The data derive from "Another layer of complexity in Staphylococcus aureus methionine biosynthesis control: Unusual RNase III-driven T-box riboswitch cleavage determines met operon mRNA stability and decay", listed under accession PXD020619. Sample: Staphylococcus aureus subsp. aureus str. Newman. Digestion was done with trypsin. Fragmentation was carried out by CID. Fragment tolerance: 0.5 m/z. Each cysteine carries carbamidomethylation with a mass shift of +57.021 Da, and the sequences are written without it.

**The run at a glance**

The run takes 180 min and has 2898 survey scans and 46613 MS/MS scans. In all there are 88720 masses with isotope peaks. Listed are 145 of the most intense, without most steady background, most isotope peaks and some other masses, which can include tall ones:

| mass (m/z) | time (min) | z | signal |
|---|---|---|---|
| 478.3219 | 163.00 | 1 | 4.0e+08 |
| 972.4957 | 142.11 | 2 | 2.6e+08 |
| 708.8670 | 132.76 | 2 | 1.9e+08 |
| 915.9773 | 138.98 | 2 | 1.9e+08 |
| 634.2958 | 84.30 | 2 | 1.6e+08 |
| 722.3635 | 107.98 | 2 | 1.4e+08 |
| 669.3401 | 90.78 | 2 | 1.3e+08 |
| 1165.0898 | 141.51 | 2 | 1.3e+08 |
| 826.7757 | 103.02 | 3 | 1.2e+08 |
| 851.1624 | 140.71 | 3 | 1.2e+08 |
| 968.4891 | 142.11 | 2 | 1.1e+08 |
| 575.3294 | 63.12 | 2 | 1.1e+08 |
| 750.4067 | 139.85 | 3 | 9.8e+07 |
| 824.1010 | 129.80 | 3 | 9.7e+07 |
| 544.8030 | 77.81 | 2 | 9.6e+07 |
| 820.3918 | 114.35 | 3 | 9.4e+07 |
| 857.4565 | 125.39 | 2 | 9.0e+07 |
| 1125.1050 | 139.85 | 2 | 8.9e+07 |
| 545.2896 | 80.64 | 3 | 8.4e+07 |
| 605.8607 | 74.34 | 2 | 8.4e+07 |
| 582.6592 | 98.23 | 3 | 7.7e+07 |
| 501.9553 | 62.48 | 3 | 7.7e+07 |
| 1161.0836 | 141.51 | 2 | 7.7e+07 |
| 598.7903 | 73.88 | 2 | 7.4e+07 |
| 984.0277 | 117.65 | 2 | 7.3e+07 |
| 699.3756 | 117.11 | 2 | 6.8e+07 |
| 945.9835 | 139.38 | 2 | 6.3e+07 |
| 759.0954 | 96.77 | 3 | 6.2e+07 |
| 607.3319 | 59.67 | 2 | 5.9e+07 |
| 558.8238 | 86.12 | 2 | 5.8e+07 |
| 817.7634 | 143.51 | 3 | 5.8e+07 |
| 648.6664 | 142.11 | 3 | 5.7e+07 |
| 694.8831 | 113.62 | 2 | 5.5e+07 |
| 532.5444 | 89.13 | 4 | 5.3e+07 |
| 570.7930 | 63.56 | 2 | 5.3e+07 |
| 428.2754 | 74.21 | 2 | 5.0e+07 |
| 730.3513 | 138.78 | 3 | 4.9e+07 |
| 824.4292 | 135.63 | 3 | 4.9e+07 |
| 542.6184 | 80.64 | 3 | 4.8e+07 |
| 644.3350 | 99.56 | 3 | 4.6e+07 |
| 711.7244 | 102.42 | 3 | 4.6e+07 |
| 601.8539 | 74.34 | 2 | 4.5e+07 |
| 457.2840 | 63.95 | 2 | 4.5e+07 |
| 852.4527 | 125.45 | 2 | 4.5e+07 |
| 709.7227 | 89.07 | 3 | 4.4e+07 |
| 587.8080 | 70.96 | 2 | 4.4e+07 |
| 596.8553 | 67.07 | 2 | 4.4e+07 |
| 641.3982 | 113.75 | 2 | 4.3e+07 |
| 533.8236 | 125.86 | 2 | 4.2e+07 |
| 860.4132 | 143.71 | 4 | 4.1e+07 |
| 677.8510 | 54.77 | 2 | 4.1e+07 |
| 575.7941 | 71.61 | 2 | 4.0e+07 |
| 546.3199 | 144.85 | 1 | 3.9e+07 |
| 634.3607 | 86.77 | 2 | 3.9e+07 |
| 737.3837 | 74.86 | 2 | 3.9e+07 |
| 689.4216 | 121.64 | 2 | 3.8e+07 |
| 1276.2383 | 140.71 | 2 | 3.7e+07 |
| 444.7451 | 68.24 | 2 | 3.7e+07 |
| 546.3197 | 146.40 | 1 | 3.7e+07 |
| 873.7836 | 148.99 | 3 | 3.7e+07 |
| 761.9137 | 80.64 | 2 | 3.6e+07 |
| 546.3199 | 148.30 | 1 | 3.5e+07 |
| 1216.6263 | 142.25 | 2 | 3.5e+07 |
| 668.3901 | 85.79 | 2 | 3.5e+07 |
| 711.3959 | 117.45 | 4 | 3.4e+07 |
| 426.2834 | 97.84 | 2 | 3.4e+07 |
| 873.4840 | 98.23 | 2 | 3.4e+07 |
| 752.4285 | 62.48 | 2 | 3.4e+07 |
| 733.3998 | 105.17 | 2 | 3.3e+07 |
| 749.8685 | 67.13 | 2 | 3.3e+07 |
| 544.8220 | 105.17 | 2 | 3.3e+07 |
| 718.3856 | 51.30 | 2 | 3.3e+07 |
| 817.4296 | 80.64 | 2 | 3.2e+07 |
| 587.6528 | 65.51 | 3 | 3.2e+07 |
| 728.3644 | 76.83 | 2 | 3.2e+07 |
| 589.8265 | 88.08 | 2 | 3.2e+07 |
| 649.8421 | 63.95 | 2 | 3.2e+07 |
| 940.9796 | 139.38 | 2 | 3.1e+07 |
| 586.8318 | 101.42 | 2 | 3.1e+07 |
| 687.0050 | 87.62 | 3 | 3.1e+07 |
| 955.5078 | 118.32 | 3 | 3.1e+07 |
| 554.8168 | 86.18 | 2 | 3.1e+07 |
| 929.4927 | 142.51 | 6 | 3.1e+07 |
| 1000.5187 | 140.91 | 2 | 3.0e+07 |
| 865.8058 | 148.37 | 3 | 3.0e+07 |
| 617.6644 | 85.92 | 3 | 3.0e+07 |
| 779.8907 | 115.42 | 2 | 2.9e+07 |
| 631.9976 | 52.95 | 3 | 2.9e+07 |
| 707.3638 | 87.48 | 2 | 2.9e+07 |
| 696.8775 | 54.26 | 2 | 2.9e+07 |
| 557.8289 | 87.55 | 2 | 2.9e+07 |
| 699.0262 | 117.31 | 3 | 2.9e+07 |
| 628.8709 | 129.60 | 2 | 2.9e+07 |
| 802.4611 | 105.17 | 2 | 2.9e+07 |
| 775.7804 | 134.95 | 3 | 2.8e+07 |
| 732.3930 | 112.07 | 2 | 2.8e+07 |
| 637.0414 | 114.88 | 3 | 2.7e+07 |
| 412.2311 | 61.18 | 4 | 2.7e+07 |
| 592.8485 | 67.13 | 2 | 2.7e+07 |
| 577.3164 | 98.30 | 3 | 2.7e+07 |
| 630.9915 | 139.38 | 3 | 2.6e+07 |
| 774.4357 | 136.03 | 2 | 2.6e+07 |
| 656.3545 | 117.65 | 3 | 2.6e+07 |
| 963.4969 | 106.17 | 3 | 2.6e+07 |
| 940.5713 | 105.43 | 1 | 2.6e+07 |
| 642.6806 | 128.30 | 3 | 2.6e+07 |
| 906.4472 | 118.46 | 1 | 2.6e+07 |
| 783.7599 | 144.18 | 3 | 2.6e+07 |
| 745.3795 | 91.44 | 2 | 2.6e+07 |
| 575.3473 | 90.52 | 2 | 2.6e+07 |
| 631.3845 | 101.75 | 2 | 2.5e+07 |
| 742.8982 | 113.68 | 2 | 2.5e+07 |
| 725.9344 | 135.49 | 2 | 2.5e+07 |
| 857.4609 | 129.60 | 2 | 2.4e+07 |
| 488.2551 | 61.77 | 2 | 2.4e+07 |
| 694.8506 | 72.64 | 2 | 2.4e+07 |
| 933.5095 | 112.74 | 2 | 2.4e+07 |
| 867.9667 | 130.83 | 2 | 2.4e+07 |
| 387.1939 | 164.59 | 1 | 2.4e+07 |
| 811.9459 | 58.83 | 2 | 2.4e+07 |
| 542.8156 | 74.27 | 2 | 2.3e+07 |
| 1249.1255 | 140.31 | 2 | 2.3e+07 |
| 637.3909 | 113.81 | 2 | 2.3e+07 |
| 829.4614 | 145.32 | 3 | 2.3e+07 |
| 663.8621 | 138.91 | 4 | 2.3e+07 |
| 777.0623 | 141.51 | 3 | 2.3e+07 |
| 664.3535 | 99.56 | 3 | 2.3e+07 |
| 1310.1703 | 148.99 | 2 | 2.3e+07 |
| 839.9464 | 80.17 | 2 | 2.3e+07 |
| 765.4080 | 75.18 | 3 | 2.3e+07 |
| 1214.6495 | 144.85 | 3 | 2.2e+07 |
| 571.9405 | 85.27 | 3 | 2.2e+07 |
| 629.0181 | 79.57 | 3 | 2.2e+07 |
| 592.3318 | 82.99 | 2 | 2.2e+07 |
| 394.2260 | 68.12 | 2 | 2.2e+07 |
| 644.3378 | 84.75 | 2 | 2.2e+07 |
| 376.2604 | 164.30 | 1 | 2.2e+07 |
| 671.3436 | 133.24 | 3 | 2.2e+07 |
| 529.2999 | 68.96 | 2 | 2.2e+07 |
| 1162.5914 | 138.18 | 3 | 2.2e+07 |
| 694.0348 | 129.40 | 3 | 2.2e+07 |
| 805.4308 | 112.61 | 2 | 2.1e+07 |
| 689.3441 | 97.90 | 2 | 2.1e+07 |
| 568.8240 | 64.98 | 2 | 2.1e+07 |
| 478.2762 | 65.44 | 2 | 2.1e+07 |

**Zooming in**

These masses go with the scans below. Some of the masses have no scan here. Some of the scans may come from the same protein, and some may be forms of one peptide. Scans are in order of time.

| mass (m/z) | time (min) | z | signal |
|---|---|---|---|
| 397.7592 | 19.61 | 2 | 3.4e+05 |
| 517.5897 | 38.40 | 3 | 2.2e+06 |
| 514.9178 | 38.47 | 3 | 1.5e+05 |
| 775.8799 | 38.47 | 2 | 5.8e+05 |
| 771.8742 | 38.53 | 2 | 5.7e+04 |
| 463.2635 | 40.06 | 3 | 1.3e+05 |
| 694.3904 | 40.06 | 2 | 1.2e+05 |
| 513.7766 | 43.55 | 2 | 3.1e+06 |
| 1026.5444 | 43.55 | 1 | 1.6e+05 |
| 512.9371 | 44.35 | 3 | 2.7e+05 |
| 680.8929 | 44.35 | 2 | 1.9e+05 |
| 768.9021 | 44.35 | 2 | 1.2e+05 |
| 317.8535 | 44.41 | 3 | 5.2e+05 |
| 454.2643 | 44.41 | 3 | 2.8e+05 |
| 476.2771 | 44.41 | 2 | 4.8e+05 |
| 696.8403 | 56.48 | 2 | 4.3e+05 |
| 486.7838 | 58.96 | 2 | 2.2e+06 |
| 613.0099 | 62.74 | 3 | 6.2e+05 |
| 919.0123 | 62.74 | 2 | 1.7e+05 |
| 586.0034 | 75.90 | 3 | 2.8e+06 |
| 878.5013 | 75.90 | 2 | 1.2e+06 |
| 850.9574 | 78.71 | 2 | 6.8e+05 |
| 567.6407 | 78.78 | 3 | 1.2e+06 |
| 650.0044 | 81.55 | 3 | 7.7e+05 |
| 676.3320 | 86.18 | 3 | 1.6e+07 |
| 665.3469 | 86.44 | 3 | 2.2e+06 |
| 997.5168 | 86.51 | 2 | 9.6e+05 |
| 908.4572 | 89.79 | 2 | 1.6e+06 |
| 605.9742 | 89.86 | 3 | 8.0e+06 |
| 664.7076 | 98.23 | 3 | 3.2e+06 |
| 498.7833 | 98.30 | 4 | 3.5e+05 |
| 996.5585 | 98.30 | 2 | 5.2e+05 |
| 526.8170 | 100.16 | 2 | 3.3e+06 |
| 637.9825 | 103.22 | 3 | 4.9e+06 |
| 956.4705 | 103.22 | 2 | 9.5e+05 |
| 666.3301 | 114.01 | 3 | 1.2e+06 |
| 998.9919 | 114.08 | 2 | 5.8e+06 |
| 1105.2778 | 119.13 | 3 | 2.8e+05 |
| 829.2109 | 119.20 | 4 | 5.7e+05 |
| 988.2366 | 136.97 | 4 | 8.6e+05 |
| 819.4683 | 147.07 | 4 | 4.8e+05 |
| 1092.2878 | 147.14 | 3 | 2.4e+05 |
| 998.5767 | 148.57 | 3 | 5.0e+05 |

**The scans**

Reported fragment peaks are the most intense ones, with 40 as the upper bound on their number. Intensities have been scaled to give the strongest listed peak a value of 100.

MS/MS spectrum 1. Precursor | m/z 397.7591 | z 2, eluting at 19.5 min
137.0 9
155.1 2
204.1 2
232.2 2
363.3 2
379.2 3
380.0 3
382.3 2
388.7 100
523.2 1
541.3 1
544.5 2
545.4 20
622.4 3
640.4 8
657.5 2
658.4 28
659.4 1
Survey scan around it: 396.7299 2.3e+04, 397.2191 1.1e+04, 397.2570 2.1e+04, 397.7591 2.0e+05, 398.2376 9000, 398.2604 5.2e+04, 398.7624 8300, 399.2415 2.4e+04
Annotated peaks:
y1 155.1
y4 382.3
y5 545.4
y6 658.4
b5 541.3
b6 640.4
y1-H2O 137.0
b2-H2O 232.2
b6-H2O 622.4
precursor-H2O++ 388.7
y6 M+1 659.4
Candidate: K(+8.01)LYGAVK(+8.01)
Estimated confidence: high

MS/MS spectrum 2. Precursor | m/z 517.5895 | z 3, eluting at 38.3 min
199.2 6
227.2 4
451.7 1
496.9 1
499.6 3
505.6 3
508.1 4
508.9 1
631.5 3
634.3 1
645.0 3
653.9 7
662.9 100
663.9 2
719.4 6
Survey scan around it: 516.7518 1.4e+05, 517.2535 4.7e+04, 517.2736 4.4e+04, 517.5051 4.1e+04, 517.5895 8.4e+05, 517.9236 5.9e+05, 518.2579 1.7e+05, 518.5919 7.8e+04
Annotated peaks:
y5 631.5
y12++ 662.9
y13++ 719.4
b2 227.2
y12-H2O++ 653.9
a2 199.2
Candidate: LIGGCCGTTPEHIK(+8.01)
Estimated confidence: fairly high

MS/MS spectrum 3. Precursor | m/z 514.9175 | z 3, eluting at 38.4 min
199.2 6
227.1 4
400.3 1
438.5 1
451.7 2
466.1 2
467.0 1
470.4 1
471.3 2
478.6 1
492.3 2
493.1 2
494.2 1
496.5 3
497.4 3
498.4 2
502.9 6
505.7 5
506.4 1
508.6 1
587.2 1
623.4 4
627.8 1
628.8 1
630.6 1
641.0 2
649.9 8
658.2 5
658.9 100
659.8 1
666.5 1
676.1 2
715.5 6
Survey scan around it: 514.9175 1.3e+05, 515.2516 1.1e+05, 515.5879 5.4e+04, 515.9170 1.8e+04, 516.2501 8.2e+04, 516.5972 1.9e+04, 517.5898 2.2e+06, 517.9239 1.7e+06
Against scan 2, this peptide measures about 8.02 Da lighter. Recurring here: that scan's b2. Moved by the same mass, divided by the ion's charge: that scan's y5 to 623.4, y12++ to 658.9, y13++ to 715.5.
Annotated peaks:
y5 623.4
y12++ 658.9
y13++ 715.5
b2 227.1
y12-H2O++ 649.9
b9-H2O++ 451.7
Candidate: LIGGCCGTTPEHIK
Estimated confidence: fairly high

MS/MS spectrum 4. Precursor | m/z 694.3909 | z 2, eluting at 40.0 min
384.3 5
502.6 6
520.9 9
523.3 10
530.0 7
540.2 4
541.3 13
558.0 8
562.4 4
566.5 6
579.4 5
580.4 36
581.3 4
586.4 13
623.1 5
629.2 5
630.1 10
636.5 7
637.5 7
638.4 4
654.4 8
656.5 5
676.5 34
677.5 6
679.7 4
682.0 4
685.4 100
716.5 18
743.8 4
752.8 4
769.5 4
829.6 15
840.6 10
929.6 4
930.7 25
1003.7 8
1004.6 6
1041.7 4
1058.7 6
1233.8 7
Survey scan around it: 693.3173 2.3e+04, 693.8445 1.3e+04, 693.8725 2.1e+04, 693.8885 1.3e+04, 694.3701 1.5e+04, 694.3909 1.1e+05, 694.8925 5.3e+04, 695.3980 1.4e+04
Annotated peaks:
y3 384.3
y5 580.4
y6 716.5
y7 829.6
y8 930.7
y9 1058.7
y9++ 530.0
y10++ 586.4
y11++ 630.1
b9 1004.6
b11 1233.8
y5-H2O 562.4
y9-NH3 1041.7
y9-H2O++ 520.9
b5-H2O 541.3
b6-H2O 654.4
precursor-H2O++ 685.4
y5 M+1 581.3
Candidate: ESIQTLK(+8.01)PVNDK(+8.01)
Estimated confidence: high

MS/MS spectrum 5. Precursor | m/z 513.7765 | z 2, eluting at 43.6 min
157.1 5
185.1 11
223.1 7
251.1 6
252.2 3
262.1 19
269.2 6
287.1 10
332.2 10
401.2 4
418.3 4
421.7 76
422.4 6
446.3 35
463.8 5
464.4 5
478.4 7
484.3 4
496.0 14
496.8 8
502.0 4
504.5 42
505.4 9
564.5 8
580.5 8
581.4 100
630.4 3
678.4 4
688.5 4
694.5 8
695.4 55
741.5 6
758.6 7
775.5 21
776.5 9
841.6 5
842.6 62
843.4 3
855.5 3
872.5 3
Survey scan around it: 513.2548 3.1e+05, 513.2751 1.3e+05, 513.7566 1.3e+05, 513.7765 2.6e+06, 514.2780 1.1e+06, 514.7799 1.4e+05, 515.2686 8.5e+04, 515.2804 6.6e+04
Annotated peaks:
y2 269.2
y4 484.3
y5 581.4
y6 695.4
y7 842.6
y7++ 421.7
y8++ 478.4
b2 185.1
b3 332.2
b4 446.3
b6 630.4
b7 758.6
b8 872.5
y6-NH3 678.4
b7-NH3 741.5
b8-NH3 855.5
a4 418.3
precursor-H2O++ 504.5
y7 M+1 843.4
Candidate: ALFNPSQNK(+8.01)
Estimated confidence: high

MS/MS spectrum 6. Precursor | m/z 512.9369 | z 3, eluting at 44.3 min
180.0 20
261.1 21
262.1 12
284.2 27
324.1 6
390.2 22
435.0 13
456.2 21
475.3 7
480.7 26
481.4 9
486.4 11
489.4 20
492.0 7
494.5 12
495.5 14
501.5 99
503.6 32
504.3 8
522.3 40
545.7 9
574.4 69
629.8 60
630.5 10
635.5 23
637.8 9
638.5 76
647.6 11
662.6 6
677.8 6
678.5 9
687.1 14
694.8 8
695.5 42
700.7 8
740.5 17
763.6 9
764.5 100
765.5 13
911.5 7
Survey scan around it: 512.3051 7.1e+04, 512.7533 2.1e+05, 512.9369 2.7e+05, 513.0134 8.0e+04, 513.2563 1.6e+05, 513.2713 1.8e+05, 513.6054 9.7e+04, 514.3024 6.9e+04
Annotated peaks:
y4 475.3
y6 647.6
y6++ 324.1
y9++ 489.4
y10++ 545.7
y11++ 574.4
y12++ 638.5
y13++ 695.5
b3 390.2
Candidate: FNQGINTDGDALK(+8.01)K(+8.01)
Estimated confidence: high

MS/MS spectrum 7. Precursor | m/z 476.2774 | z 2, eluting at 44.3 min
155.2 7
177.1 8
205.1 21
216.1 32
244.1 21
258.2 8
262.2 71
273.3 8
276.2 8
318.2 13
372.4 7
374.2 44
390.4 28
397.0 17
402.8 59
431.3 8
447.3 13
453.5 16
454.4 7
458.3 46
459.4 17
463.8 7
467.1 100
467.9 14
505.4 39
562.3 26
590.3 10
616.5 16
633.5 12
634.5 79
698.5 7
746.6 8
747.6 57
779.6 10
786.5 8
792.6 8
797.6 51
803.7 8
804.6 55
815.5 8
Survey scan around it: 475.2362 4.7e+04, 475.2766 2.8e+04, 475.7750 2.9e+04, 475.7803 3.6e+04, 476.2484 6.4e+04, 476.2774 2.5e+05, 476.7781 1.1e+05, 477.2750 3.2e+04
Annotated peaks:
y1 155.2
y3 390.4
y4 505.4
y5 634.5
y6 747.6
y6++ 374.2
y7 804.6
y7++ 402.8
b2 205.1
b4 447.3
b5 562.3
b6 698.5
b7 797.6
y3-H2O 372.4
y5-H2O 616.5
y7-H2O 786.5
b7-H2O 779.6
a2 177.1
b3 or y5++ 318.2
precursor-H2O++ 467.1
Candidate: FGLEDK(+8.01)VK(+8.01)
Estimated confidence: high

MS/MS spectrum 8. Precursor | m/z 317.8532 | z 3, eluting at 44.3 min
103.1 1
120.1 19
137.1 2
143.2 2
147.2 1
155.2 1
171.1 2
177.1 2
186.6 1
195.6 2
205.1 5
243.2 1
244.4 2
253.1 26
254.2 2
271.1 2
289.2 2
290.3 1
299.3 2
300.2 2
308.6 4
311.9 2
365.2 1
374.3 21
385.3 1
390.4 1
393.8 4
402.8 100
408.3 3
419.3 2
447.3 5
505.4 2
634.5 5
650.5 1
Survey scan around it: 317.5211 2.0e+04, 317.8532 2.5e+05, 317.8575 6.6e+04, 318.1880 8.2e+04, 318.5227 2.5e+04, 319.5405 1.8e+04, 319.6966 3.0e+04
Same neutral mass as scan 7, in a different charge state and at about the same time. The peaks in common include scan 7's b2, b4, y4, y5, y6++ and y7++.
Annotated peaks:
y4 505.4
y4++ 253.1
y5 634.5
y6++ 374.3
y7++ 402.8
b2 205.1
b4 447.3
y7-H2O++ 393.8
immonium F 120.1
Candidate: FGLEDK(+8.01)VK(+8.01)
Estimated confidence: high

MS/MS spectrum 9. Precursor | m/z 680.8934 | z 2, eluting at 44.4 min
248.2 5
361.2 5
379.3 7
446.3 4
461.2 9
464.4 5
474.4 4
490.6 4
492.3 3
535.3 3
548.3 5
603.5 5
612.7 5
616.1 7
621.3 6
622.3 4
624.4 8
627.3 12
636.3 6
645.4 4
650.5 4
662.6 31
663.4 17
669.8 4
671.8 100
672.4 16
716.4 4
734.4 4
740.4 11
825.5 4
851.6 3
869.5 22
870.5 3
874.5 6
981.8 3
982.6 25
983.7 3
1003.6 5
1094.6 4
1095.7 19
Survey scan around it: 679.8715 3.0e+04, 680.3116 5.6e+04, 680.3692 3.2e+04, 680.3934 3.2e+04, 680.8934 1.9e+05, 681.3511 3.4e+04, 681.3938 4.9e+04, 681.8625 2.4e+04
Annotated peaks:
y5 627.3
y6 740.4
y7 869.5
y8 982.6
y9 1095.7
y9++ 548.3
b3 379.3
b4 492.3
b5 621.3
b6 734.4
y4-H2O 446.3
y7-H2O 851.6
b2-H2O 248.2
b3-H2O 361.2
b4-H2O 474.4
b5-H2O 603.5
b6-H2O 716.4
precursor-H2O++ 671.8
y7 M+1 870.5
y8 M+1 983.7
Candidate: EK(+8.01)IIEIYHATK(+8.01)
Estimated confidence: high

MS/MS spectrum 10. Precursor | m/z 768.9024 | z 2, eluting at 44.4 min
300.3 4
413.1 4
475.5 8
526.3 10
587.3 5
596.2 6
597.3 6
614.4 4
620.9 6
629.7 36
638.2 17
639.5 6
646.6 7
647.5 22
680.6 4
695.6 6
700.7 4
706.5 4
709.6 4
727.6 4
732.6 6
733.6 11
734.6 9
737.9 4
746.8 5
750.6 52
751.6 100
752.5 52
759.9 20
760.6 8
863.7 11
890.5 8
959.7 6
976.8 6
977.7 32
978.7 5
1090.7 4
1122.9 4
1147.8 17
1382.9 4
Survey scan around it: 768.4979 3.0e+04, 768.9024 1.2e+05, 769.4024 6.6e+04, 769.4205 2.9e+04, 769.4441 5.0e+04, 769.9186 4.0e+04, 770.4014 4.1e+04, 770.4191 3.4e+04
The same neutral mass as scan 6, at another charge and at about the same time. The peaks in common include scan 6's y4, y6, y12++ and y13++.
Annotated peaks:
y4 475.5
y6 647.5
y8 863.7
y9 977.7
y10 1090.7
y11 1147.8
y12++ 638.2
y13++ 695.6
b8 890.5
b13 1382.9
y9-H2O 959.7
a6 646.6
y12-H2O++ or y6-H2O 629.7
precursor-H2O++ 759.9
y9 M+1 978.7
Candidate: FNQGINTDGDALK(+8.01)K(+8.01)
Estimated confidence: high

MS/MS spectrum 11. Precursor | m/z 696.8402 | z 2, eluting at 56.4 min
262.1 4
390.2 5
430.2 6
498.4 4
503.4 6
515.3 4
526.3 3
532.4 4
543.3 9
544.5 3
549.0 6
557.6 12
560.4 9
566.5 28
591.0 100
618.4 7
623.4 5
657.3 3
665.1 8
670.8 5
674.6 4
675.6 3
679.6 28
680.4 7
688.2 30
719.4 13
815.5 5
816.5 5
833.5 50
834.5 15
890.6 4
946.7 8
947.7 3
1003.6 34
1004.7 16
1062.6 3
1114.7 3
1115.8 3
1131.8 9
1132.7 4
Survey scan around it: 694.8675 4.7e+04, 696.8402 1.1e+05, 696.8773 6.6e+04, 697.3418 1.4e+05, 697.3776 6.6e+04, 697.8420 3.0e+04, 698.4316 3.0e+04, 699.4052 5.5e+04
Against scan 6, this peptide measures about 144.12 Da lighter. The peaks in common include scan 6's b3. Moved by the same mass, divided by the ion's charge: that scan's y6 to 503.4 (y5 here), y12++ to 566.5 (y11++ here), y13++ to 623.4 (y12++ here).
Annotated peaks:
y5 503.4
y6 618.4
y7 719.4
y8 833.5
y9 946.7
y10 1003.6
y11 1131.8
y11++ 566.5
y12++ 623.4
b2 262.1
b3 390.2
b5 560.4
b6 674.6
b8 890.6
b10 1062.6
y8-H2O 815.5
y11-NH3 1114.7
y11-H2O++ 557.6
b4-NH3 430.2
b5-NH3 543.3
a5 532.4
precursor-H2O++ 688.2
b5-NH3 M+1 544.5
y8 M+1 834.5
y9 M+1 947.7
y10 M+1 1004.7
y11 M+1 1132.7
Candidate: FNQGINTDGDALK
Estimated confidence: high

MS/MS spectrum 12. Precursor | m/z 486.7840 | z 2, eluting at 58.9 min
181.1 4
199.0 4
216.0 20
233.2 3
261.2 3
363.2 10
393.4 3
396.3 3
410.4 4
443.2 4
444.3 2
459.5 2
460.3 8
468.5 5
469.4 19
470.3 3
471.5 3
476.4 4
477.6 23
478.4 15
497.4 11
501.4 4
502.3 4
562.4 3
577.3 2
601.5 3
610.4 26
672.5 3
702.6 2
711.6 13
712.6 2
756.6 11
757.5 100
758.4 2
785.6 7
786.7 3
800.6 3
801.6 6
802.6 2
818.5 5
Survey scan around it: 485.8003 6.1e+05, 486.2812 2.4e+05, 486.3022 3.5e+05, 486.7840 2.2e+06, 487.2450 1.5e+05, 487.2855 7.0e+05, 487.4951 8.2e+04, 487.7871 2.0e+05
Annotated peaks:
y3 396.3
y4 497.4
y5 610.4
y6 757.5
b2 216.0
b3 363.2
b4 476.4
b5 577.3
b7 818.5
b2-NH3 199.0
precursor-H2O++ 477.6
y6 M+1 758.4
Candidate: SQFLTQLK(+8.01)
Estimated confidence: high

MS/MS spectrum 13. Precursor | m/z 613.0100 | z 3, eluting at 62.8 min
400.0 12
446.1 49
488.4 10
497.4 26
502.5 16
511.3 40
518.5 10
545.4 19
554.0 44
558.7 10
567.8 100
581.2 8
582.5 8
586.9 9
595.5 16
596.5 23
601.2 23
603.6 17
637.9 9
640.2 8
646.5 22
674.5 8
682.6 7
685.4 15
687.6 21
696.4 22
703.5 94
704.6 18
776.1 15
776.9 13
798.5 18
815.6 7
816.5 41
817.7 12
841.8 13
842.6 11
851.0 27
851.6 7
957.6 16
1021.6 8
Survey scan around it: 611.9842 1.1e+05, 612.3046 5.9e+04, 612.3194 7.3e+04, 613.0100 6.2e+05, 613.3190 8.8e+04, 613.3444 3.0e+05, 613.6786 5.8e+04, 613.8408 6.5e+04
Annotated peaks:
y5 545.4
y6 646.5
y7 703.5
y8 816.5
y15++ 815.6
y16++ 851.0
b9 1021.6
b9++ 511.3
b11++ 596.5
b13++ 696.4
y7-H2O 685.4
b9-H2O++ 502.5
b12-H2O++ 637.9
b13-H2O++ 687.6
y4 or b8-H2O++ 446.1
b10++ or y16+++ 567.8
y7 M+1 704.6
y8 M+1 817.7
Candidate: K(+8.01)AANK(+8.01)DTYILGTVGGFR(+10.01)
Estimated confidence: fairly high

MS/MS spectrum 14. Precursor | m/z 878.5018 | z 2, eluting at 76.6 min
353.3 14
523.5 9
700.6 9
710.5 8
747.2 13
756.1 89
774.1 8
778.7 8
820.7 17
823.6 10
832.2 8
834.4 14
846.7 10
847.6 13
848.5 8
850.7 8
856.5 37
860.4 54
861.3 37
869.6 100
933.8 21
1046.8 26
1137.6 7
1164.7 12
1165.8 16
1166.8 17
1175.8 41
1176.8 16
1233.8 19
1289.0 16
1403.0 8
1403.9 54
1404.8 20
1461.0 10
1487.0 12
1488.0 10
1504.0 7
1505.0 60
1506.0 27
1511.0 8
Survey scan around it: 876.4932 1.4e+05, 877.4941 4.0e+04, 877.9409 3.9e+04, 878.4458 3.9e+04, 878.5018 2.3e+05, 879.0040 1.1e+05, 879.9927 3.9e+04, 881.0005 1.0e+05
Annotated peaks:
y3 353.3
y6 710.5
y7 823.6
y11 1233.8
y12++ 700.6
b4 523.5
b7 820.7
b8 933.8
b9 1046.8
b10 1175.8
b11 1289.0
b12 1403.9
b13 1505.0
y13-H2O 1511.0
y13-H2O++ 756.1
b13-H2O 1487.0
precursor-H2O++ 869.6
b10 M+1 1176.8
b12 M+1 1404.8
b13-H2O M+1 1488.0
b13 M+1 1506.0
Candidate: VQER(+10.01)PTVIIELDTPK(+8.01)
Estimated confidence: high

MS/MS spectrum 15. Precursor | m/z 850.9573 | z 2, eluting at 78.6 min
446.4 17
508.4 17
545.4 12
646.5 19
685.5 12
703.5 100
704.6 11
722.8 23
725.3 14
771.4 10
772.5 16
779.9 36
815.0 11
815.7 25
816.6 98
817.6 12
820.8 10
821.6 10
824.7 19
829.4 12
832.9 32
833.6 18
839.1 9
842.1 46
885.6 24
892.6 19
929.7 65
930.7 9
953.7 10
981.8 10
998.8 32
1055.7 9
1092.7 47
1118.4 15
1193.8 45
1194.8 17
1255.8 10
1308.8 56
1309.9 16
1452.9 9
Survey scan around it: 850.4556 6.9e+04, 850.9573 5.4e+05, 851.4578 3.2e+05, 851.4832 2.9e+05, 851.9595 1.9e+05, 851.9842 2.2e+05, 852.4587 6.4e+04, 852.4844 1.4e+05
Against scan 13, this peptide measures about 136.11 Da lighter. Recurring here: scan 13's y5, y6, y7, y8 and y15++. Moved by the same mass: that scan's b9 to 885.6 (b8 here).
Annotated peaks:
y4 446.4
y5 545.4
y6 646.5
y7 703.5
y8 816.6
y9 929.7
y10 1092.7
y11 1193.8
y12 1308.8
y14++ 779.9
y15++ 815.7
b5 508.4
b7 772.5
b8 885.6
b9 998.8
b10 1055.7
b12 1255.8
b14++ or y7-H2O 685.5
precursor-H2O++ 842.1
y7 M+1 704.6
y8 M+1 817.6
y9 M+1 930.7
y11 M+1 1194.8
y12 M+1 1309.9
Candidate: AANK(+8.01)DTYILGTVGGFR(+10.01)
Estimated confidence: high

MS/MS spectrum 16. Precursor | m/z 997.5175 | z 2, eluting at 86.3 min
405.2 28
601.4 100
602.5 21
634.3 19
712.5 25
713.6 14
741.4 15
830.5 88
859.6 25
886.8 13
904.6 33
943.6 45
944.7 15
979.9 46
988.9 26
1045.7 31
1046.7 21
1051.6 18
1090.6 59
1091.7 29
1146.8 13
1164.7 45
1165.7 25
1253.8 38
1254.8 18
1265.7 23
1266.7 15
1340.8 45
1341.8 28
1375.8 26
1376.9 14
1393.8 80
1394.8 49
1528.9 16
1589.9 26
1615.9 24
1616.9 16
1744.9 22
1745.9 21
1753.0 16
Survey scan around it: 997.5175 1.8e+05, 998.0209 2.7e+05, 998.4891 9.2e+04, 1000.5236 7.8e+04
Annotated peaks:
y3 405.2
y5 601.4
y7 830.5
y8 943.6
y9 1090.6
y10 1253.8
y11 1340.8
y13 1528.9
y14 1615.9
y15 1744.9
b7 741.4
b8 904.6
b9 1051.6
b10 1164.7
b11 1265.7
b12 1393.8
b14 1589.9
b15 1753.0
y6-NH3 712.5
b10-H2O 1146.8
b12-H2O 1375.8
precursor-H2O++ 988.9
y5 M+1 602.5
y6-NH3 M+1 713.6
y8 M+1 944.7
y9 M+1 1091.7
b10 M+1 1165.7
y10 M+1 1254.8
b11 M+1 1266.7
y11 M+1 1341.8
b12-H2O M+1 1376.9
b12 M+1 1394.8
y14 M+1 1616.9
y15 M+1 1745.9
Candidate: K(+8.01)IESGMSYFITQPVYSK(+8.01)
Estimated confidence: high

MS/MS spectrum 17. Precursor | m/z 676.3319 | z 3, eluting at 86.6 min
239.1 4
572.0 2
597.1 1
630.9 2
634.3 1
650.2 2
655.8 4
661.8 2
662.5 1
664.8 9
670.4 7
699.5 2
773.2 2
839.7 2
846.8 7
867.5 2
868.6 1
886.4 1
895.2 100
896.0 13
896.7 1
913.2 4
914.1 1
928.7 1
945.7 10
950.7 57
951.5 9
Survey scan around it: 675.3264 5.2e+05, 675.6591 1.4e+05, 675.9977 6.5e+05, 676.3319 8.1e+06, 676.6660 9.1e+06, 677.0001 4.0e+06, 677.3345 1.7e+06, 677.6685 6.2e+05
Annotated peaks: -
Candidate: no confident match

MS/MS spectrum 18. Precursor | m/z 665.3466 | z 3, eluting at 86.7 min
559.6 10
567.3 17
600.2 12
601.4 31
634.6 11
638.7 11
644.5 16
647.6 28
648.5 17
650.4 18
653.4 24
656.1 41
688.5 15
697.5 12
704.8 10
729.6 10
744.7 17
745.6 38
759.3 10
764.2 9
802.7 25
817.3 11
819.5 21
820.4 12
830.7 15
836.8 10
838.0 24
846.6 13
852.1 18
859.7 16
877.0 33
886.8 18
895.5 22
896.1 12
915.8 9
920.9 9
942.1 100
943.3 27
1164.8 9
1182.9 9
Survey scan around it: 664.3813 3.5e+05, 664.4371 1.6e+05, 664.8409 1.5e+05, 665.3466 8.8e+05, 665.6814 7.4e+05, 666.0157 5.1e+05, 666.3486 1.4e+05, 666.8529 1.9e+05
Annotated peaks:
y5 601.4
y6 729.6
b12++ 697.5
b13++ 745.6
b15++ 877.0
b12-H2O++ 688.5
Candidate: K(+8.01)IESGMSYFITQPVYSK(+8.01)
Estimated confidence: low

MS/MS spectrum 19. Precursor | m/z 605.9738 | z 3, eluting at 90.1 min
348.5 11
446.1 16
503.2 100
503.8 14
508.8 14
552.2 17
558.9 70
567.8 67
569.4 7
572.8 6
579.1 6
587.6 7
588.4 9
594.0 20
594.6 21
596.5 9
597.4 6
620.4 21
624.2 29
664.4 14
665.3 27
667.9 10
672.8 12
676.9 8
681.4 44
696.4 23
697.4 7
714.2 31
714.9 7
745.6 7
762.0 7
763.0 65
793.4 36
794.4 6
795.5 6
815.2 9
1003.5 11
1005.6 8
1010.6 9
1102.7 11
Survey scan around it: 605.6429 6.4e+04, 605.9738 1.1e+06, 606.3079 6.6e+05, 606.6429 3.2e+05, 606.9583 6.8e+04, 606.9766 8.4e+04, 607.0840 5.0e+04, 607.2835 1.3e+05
Annotated peaks:
y3 446.1
y5 696.4
y6 795.5
y8 1005.6
y8++ 503.2
y9++ 567.8
y10++ 624.2
y11++ 681.4
y12++ 763.0
b5-NH3 665.3
b6-H2O 793.4
b10-H2O++ 620.4
b11-H2O++ 676.9
b4-NH3 or b9-H2O++ 552.2
y9-H2O++ or y4 558.9
y5 M+1 697.4
b6-H2O M+1 794.4
Candidate: QYYNIEPLVHITCR(+10.01)
Estimated confidence: high

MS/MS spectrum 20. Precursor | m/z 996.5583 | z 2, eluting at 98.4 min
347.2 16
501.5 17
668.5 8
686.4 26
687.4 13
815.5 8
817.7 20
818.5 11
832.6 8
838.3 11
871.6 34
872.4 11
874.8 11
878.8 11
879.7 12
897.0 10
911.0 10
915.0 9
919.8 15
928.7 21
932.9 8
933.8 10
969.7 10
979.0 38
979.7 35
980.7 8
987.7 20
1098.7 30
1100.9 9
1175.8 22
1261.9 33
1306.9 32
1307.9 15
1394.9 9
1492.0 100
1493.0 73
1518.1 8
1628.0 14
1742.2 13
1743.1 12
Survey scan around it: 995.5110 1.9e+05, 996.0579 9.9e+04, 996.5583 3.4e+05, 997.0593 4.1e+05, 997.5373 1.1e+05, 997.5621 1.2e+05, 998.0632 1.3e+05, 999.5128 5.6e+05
Annotated peaks:
y6 686.4
y7 817.7
y10 1100.9
y12 1394.9
y13 1492.0
y14 1628.0
y15 1742.2
y15++ 871.6
b4 501.5
b10 1175.8
b11 1306.9
b15++ 838.3
y6-H2O 668.5
y9-H2O 969.7
b3-H2O 347.2
b7-H2O 874.8
y6 M+1 687.4
y7 M+1 818.5
b11 M+1 1307.9
y13 M+1 1493.0
y15 M+1 1743.1
Candidate: HLNK(+8.01)PFFIGIMPIASYK(+8.01)
Estimated confidence: high

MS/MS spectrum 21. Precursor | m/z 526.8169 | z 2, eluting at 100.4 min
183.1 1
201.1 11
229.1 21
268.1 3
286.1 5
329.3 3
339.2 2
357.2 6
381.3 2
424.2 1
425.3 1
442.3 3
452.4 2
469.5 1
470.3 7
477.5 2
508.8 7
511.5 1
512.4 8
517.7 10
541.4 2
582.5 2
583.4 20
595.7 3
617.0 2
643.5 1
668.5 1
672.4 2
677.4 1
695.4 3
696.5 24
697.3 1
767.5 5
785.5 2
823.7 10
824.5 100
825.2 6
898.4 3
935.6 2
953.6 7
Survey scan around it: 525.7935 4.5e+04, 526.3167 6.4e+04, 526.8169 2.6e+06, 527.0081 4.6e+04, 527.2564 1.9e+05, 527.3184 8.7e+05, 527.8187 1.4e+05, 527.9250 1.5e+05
Annotated peaks: -
Candidate: unidentified

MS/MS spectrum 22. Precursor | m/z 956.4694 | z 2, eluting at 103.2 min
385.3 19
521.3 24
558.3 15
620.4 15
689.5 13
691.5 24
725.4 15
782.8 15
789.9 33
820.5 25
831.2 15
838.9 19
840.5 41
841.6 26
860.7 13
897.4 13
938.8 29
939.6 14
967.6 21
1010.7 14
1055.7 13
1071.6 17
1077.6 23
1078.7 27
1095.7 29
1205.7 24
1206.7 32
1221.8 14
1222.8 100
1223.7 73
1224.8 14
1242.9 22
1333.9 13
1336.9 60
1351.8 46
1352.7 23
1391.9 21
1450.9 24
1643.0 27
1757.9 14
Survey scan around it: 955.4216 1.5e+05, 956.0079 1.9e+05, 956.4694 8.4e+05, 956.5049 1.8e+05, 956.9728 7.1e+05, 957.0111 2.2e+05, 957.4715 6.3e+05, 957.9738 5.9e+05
Annotated peaks:
y3 385.3
y4 521.3
y5 620.4
y6 691.5
y7 820.5
y8 967.6
y9 1095.7
y10 1223.7
y11 1336.9
y12++ 725.4
y13++ 789.9
b6 689.5
b12 1391.9
b14 1643.0
b15 1757.9
y9-H2O 1077.6
y9-NH3 1078.7
y10-H2O 1205.7
y10-NH3 1206.7
b5-H2O 558.3
y10 M+1 1224.8
Candidate: MSDEILQQFEAVK(+8.01)DDK(+8.01)
Estimated confidence: high

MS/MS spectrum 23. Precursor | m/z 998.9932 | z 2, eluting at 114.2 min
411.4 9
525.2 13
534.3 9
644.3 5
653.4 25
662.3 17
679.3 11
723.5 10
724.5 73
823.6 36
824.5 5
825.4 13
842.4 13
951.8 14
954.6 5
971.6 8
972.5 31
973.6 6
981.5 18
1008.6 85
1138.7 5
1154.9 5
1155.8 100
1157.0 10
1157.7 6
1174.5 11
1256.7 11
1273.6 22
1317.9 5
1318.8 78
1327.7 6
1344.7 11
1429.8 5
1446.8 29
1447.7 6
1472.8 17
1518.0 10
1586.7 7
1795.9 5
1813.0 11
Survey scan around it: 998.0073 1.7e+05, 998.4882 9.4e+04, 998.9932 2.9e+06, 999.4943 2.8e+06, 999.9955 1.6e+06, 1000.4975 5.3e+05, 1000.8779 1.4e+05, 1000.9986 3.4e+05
Annotated peaks:
y3 411.4
y5 653.4
y6 724.5
y7 823.6
y8 951.8
y9 1008.6
y10 1155.8
y11 1318.8
y12 1446.8
y13 1518.0
b6 679.3
b7 842.4
b10 1174.5
b11 1273.6
b12 1344.7
b13 1472.8
b14 1586.7
b16 1813.0
y10-NH3 1138.7
y12-NH3 1429.8
b5-NH3 534.3
b6-NH3 662.3
b7-NH3 825.4
b8-H2O 971.6
b8-NH3 972.5
b10-NH3 1157.7
b11-NH3 1256.7
b12-NH3 1327.7
b16-NH3 1795.9
b8-NH3 M+1 973.6
y10 M+1 1157.0
y12 M+1 1447.7
Candidate: YSDNAQYFGQVAQNLIR(+10.01)
Estimated confidence: high

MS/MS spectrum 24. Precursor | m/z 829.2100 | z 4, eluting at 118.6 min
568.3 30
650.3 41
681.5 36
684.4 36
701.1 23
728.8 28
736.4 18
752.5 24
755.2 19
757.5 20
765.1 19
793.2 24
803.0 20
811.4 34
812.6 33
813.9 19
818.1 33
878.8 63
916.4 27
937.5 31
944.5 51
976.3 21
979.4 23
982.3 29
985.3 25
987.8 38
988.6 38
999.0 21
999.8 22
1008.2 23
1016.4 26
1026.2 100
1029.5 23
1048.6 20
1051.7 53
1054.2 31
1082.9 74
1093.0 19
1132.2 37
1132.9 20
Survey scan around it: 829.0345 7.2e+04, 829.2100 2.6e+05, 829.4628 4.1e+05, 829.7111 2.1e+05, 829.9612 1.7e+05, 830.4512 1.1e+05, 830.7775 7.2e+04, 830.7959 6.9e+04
Annotated peaks:
y5 568.3
y6 681.5
y7 752.5
y9 937.5
y10 1051.7
y19++ 1008.2
b8 987.8
b12++ 701.1
b17++ 944.5
b18++ 1026.2
b19++ 1082.9
b20++ 1132.2
b25+++ 916.4
y16++ or b24+++ 878.8
Candidate: K(+8.01)K(+8.01)YDIPIIAQLTASNTNYLVNGQAINEGLK(+8.01)
Estimated confidence: high

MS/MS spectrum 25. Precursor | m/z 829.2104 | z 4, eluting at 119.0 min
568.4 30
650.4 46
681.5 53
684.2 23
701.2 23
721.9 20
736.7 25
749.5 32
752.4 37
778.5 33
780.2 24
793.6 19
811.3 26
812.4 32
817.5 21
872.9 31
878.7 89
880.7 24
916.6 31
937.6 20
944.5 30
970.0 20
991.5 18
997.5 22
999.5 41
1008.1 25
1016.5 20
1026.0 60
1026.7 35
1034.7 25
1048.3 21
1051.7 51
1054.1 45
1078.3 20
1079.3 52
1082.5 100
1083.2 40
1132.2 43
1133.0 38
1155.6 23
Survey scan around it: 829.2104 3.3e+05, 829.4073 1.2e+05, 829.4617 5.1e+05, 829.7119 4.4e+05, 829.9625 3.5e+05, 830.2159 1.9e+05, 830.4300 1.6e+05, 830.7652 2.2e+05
Same precursor as scan 24 and at about the same time. The peaks in common include that scan's b20++, b25+++, y5, y6, y7, y9, y10 and y19++.
Annotated peaks:
y5 568.4
y6 681.5
y7 752.4
y8 880.7
y9 937.6
y10 1051.7
y19++ 1008.1
b11++ 650.4
b12++ 701.2
b13++ 736.7
b14++ 780.2
b17++ 944.5
b18++ 1026.0
b19++ 1082.5
b20++ 1132.2
b25+++ 916.6
b27+++ 997.5
b28+++ 1016.5
Candidate: K(+8.01)K(+8.01)YDIPIIAQLTASNTNYLVNGQAINEGLK(+8.01)
Estimated confidence: high

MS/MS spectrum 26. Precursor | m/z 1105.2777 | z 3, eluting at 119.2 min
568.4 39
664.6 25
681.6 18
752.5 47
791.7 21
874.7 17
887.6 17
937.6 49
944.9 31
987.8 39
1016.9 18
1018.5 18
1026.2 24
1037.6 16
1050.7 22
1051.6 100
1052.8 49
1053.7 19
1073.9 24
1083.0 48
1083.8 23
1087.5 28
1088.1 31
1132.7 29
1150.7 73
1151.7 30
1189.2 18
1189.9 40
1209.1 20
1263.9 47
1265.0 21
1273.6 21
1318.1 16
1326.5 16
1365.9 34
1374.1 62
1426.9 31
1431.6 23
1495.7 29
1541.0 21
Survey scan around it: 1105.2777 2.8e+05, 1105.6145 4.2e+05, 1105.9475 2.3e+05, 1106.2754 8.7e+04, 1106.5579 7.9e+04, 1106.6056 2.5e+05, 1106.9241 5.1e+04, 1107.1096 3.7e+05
The same neutral mass as scan 24, at another charge. The peaks in common include that scan's b17++, b18++, b19++, y5, y6, y7, y9 and y10.
Annotated peaks:
y5 568.4
y6 681.6
y7 752.5
y9 937.6
y10 1051.6
y11 1150.7
y12 1263.9
y13 1426.9
b7 874.7
b8 987.8
b16++ 887.6
b17++ 944.9
b18++ 1026.2
b19++ 1083.0
b21++ 1189.2
b25++ 1374.1
b27++ 1495.7
b19-H2O++ 1073.9
b14-H2O or y14 1541.0
y10 M+1 1052.8
y11 M+1 1151.7
y12 M+1 1265.0
Candidate: K(+8.01)K(+8.01)YDIPIIAQLTASNTNYLVNGQAINEGLK(+8.01)
Estimated confidence: fairly high

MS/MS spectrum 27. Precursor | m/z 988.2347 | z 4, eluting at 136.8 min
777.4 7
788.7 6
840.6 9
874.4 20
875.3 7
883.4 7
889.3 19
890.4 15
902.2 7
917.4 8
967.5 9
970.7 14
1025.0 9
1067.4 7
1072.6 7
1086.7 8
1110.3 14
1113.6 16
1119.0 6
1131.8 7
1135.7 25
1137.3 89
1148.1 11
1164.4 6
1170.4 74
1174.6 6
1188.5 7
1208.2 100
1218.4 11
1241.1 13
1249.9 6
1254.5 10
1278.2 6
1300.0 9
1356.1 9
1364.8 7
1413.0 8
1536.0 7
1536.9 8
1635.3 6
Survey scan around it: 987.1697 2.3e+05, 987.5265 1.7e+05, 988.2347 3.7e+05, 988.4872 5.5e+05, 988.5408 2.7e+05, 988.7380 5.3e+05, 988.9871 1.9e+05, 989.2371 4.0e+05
Annotated peaks:
y13++ 788.7
y17++ 1025.0
y19++ 1110.3
y20++ 1174.6
y21++ 1218.4
y22++ 1300.0
y23++ 1356.1
y24++ 1413.0
y30+++ 1113.6
y31+++ 1137.3
y32+++ 1170.4
y33+++ 1208.2
y34+++ 1241.1
y18-H2O++ 1072.6
y8-H2O or y16++ 967.5
Candidate: DNVLVADGAIGTILYSEGLDTCPEAYNLSHPDK(+8.01)VER(+10.01)
Estimated confidence: fairly high

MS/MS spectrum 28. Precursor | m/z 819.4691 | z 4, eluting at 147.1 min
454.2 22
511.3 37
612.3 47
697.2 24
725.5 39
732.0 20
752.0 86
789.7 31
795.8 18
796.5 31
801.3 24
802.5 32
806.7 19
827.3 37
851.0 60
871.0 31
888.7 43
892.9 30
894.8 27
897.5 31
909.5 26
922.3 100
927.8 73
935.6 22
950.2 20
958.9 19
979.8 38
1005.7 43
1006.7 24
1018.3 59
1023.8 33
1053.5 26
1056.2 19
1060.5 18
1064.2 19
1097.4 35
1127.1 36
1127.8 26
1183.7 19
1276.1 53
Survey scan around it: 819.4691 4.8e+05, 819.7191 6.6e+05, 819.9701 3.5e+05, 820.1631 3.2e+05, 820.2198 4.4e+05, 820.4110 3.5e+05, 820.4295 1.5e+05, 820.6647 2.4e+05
Annotated peaks:
y4 454.2
y5 511.3
y6 612.3
y7 725.5
y8 796.5
y9 909.5
b16++ 871.0
b17++ 927.8
b19++ 1005.7
b21++ 1127.1
b21+++ 752.0
b22++ 1183.7
b22+++ 789.7
b23+++ 827.3
b24++ 1276.1
b24+++ 851.0
b25+++ 888.7
b26+++ 922.3
b28+++ 979.8
Candidate: DR(+10.01)NLIGLQSHLLGLSLIGVNEILAITGDPSK(+8.01)
Estimated confidence: fairly high

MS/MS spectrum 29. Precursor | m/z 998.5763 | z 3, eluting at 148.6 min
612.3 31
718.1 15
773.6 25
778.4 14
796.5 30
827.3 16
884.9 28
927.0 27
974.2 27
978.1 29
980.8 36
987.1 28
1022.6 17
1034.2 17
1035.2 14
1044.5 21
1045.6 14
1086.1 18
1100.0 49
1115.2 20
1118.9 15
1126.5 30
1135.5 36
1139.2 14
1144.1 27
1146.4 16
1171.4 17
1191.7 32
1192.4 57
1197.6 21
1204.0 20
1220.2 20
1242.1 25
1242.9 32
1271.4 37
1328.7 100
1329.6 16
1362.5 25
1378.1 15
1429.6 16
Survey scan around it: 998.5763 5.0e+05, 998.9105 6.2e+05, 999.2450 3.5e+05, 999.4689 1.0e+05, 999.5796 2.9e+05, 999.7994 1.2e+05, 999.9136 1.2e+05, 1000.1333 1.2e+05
Compared with scan 28, this peptide measures about 281.14 Da lighter. Recurring here: that scan's y6 and y8. Moved by the same mass, divided by the ion's charge: that scan's b24++ to 1135.5 (b22++ here).
Annotated peaks:
y6 612.3
y8 796.5
y10 1022.6
b21++ 1100.0
b22++ 1135.5
b23++ 1191.7
b20-H2O++ 1034.2
y24++ or b24++ 1242.1
b26++ or b13-H2O 1328.7
Candidate: NLIGLQSHLLGLSLIGVNEILAITGDPSK(+8.01)
Estimated confidence: medium

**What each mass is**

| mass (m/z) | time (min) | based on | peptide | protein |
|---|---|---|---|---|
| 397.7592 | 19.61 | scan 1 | K(+8.01)LYGAVK(+8.01) | metH |
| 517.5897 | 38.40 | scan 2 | LIGGCCGTTPEHIK(+8.01) | metH |
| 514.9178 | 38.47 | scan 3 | LIGGCCGTTPEHIK | metH |
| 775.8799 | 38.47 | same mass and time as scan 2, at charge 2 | LIGGCCGTTPEHIK(+8.01) | metH |
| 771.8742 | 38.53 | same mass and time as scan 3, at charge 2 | LIGGCCGTTPEHIK | metH |
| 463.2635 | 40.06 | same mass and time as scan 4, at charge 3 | ESIQTLK(+8.01)PVNDK(+8.01) | metH |
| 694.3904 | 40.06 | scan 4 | ESIQTLK(+8.01)PVNDK(+8.01) | metH |
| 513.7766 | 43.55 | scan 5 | ALFNPSQNK(+8.01) | metH |
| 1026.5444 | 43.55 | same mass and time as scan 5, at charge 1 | ALFNPSQNK(+8.01) | metH |
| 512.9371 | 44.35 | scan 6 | FNQGINTDGDALK(+8.01)K(+8.01) | metH |
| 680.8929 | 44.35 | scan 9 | EK(+8.01)IIEIYHATK(+8.01) | metH |
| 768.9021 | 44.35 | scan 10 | FNQGINTDGDALK(+8.01)K(+8.01) | metH |
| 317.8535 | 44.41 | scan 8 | FGLEDK(+8.01)VK(+8.01) | metH |
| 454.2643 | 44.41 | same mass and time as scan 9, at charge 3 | EK(+8.01)IIEIYHATK(+8.01) | metH |
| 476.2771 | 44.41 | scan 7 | FGLEDK(+8.01)VK(+8.01) | metH |
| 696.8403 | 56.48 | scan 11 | FNQGINTDGDALK | metH |
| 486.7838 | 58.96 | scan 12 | SQFLTQLK(+8.01) | metH |
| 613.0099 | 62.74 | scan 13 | K(+8.01)AANK(+8.01)DTYILGTVGGFR(+10.01) | metH |
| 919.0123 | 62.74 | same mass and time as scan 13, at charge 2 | K(+8.01)AANK(+8.01)DTYILGTVGGFR(+10.01) | metH |
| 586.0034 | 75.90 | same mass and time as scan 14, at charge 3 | VQER(+10.01)PTVIIELDTPK(+8.01) | metH |
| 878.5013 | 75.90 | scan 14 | VQER(+10.01)PTVIIELDTPK(+8.01) | metH |
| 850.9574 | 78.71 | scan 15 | AANK(+8.01)DTYILGTVGGFR(+10.01) | metH |
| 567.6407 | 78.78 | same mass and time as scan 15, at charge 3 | AANK(+8.01)DTYILGTVGGFR(+10.01) | metH |
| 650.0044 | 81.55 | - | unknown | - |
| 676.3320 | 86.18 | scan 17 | unknown | - |
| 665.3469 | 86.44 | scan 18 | K(+8.01)IESGMSYFITQPVYSK(+8.01) (only a guess) | metH, if the peptide is right |
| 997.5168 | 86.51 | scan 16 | K(+8.01)IESGMSYFITQPVYSK(+8.01) | metH |
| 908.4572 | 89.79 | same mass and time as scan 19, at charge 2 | QYYNIEPLVHITCR(+10.01) | metH |
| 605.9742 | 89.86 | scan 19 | QYYNIEPLVHITCR(+10.01) | metH |
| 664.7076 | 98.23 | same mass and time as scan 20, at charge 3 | HLNK(+8.01)PFFIGIMPIASYK(+8.01) | metH |
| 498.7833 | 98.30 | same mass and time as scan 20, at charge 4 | HLNK(+8.01)PFFIGIMPIASYK(+8.01) | metH |
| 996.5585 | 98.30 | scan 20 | HLNK(+8.01)PFFIGIMPIASYK(+8.01) | metH |
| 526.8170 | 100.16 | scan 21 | unknown | - |
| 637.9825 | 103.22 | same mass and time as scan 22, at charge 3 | MSDEILQQFEAVK(+8.01)DDK(+8.01) | metH |
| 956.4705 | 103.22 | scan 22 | MSDEILQQFEAVK(+8.01)DDK(+8.01) | metH |
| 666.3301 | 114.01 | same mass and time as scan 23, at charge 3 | YSDNAQYFGQVAQNLIR(+10.01) | metH |
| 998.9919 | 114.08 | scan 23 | YSDNAQYFGQVAQNLIR(+10.01) | metH |
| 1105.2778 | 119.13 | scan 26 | K(+8.01)K(+8.01)YDIPIIAQLTASNTNYLVNGQAINEGLK(+8.01) | metH |
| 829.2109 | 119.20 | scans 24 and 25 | K(+8.01)K(+8.01)YDIPIIAQLTASNTNYLVNGQAINEGLK(+8.01) | metH |
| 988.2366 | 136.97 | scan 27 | DNVLVADGAIGTILYSEGLDTCPEAYNLSHPDK(+8.01)VER(+10.01) | metH |
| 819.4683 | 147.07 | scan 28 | DR(+10.01)NLIGLQSHLLGLSLIGVNEILAITGDPSK(+8.01) | metH |
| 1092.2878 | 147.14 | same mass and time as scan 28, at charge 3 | DR(+10.01)NLIGLQSHLLGLSLIGVNEILAITGDPSK(+8.01) | metH |
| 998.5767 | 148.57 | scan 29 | NLIGLQSHLLGLSLIGVNEILAITGDPSK(+8.01) (uncertain) | metH, if the peptide is right |

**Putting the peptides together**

- Scans 1, 2, 3, 4, 5, 6, 7, 8, 9, 10, 11, 12, 13, 14, 15, 16, 19, 20, 22, 23, 24, 25, 26, 27 and 28: 20 peptides of 5-methyltetrahydrofolate-homocysteine methyltransferase (metH, A0A0H3KAS5). These scans cover residues 2-45, 73-80, 92-108, 159-188, 242-258, 263-276, 280-291, 300-308, 317-331, 376-420, 445-458, 474-480, 485-529 and 543-558 of its 613 residues. Scans 18 and 29 may belong here too.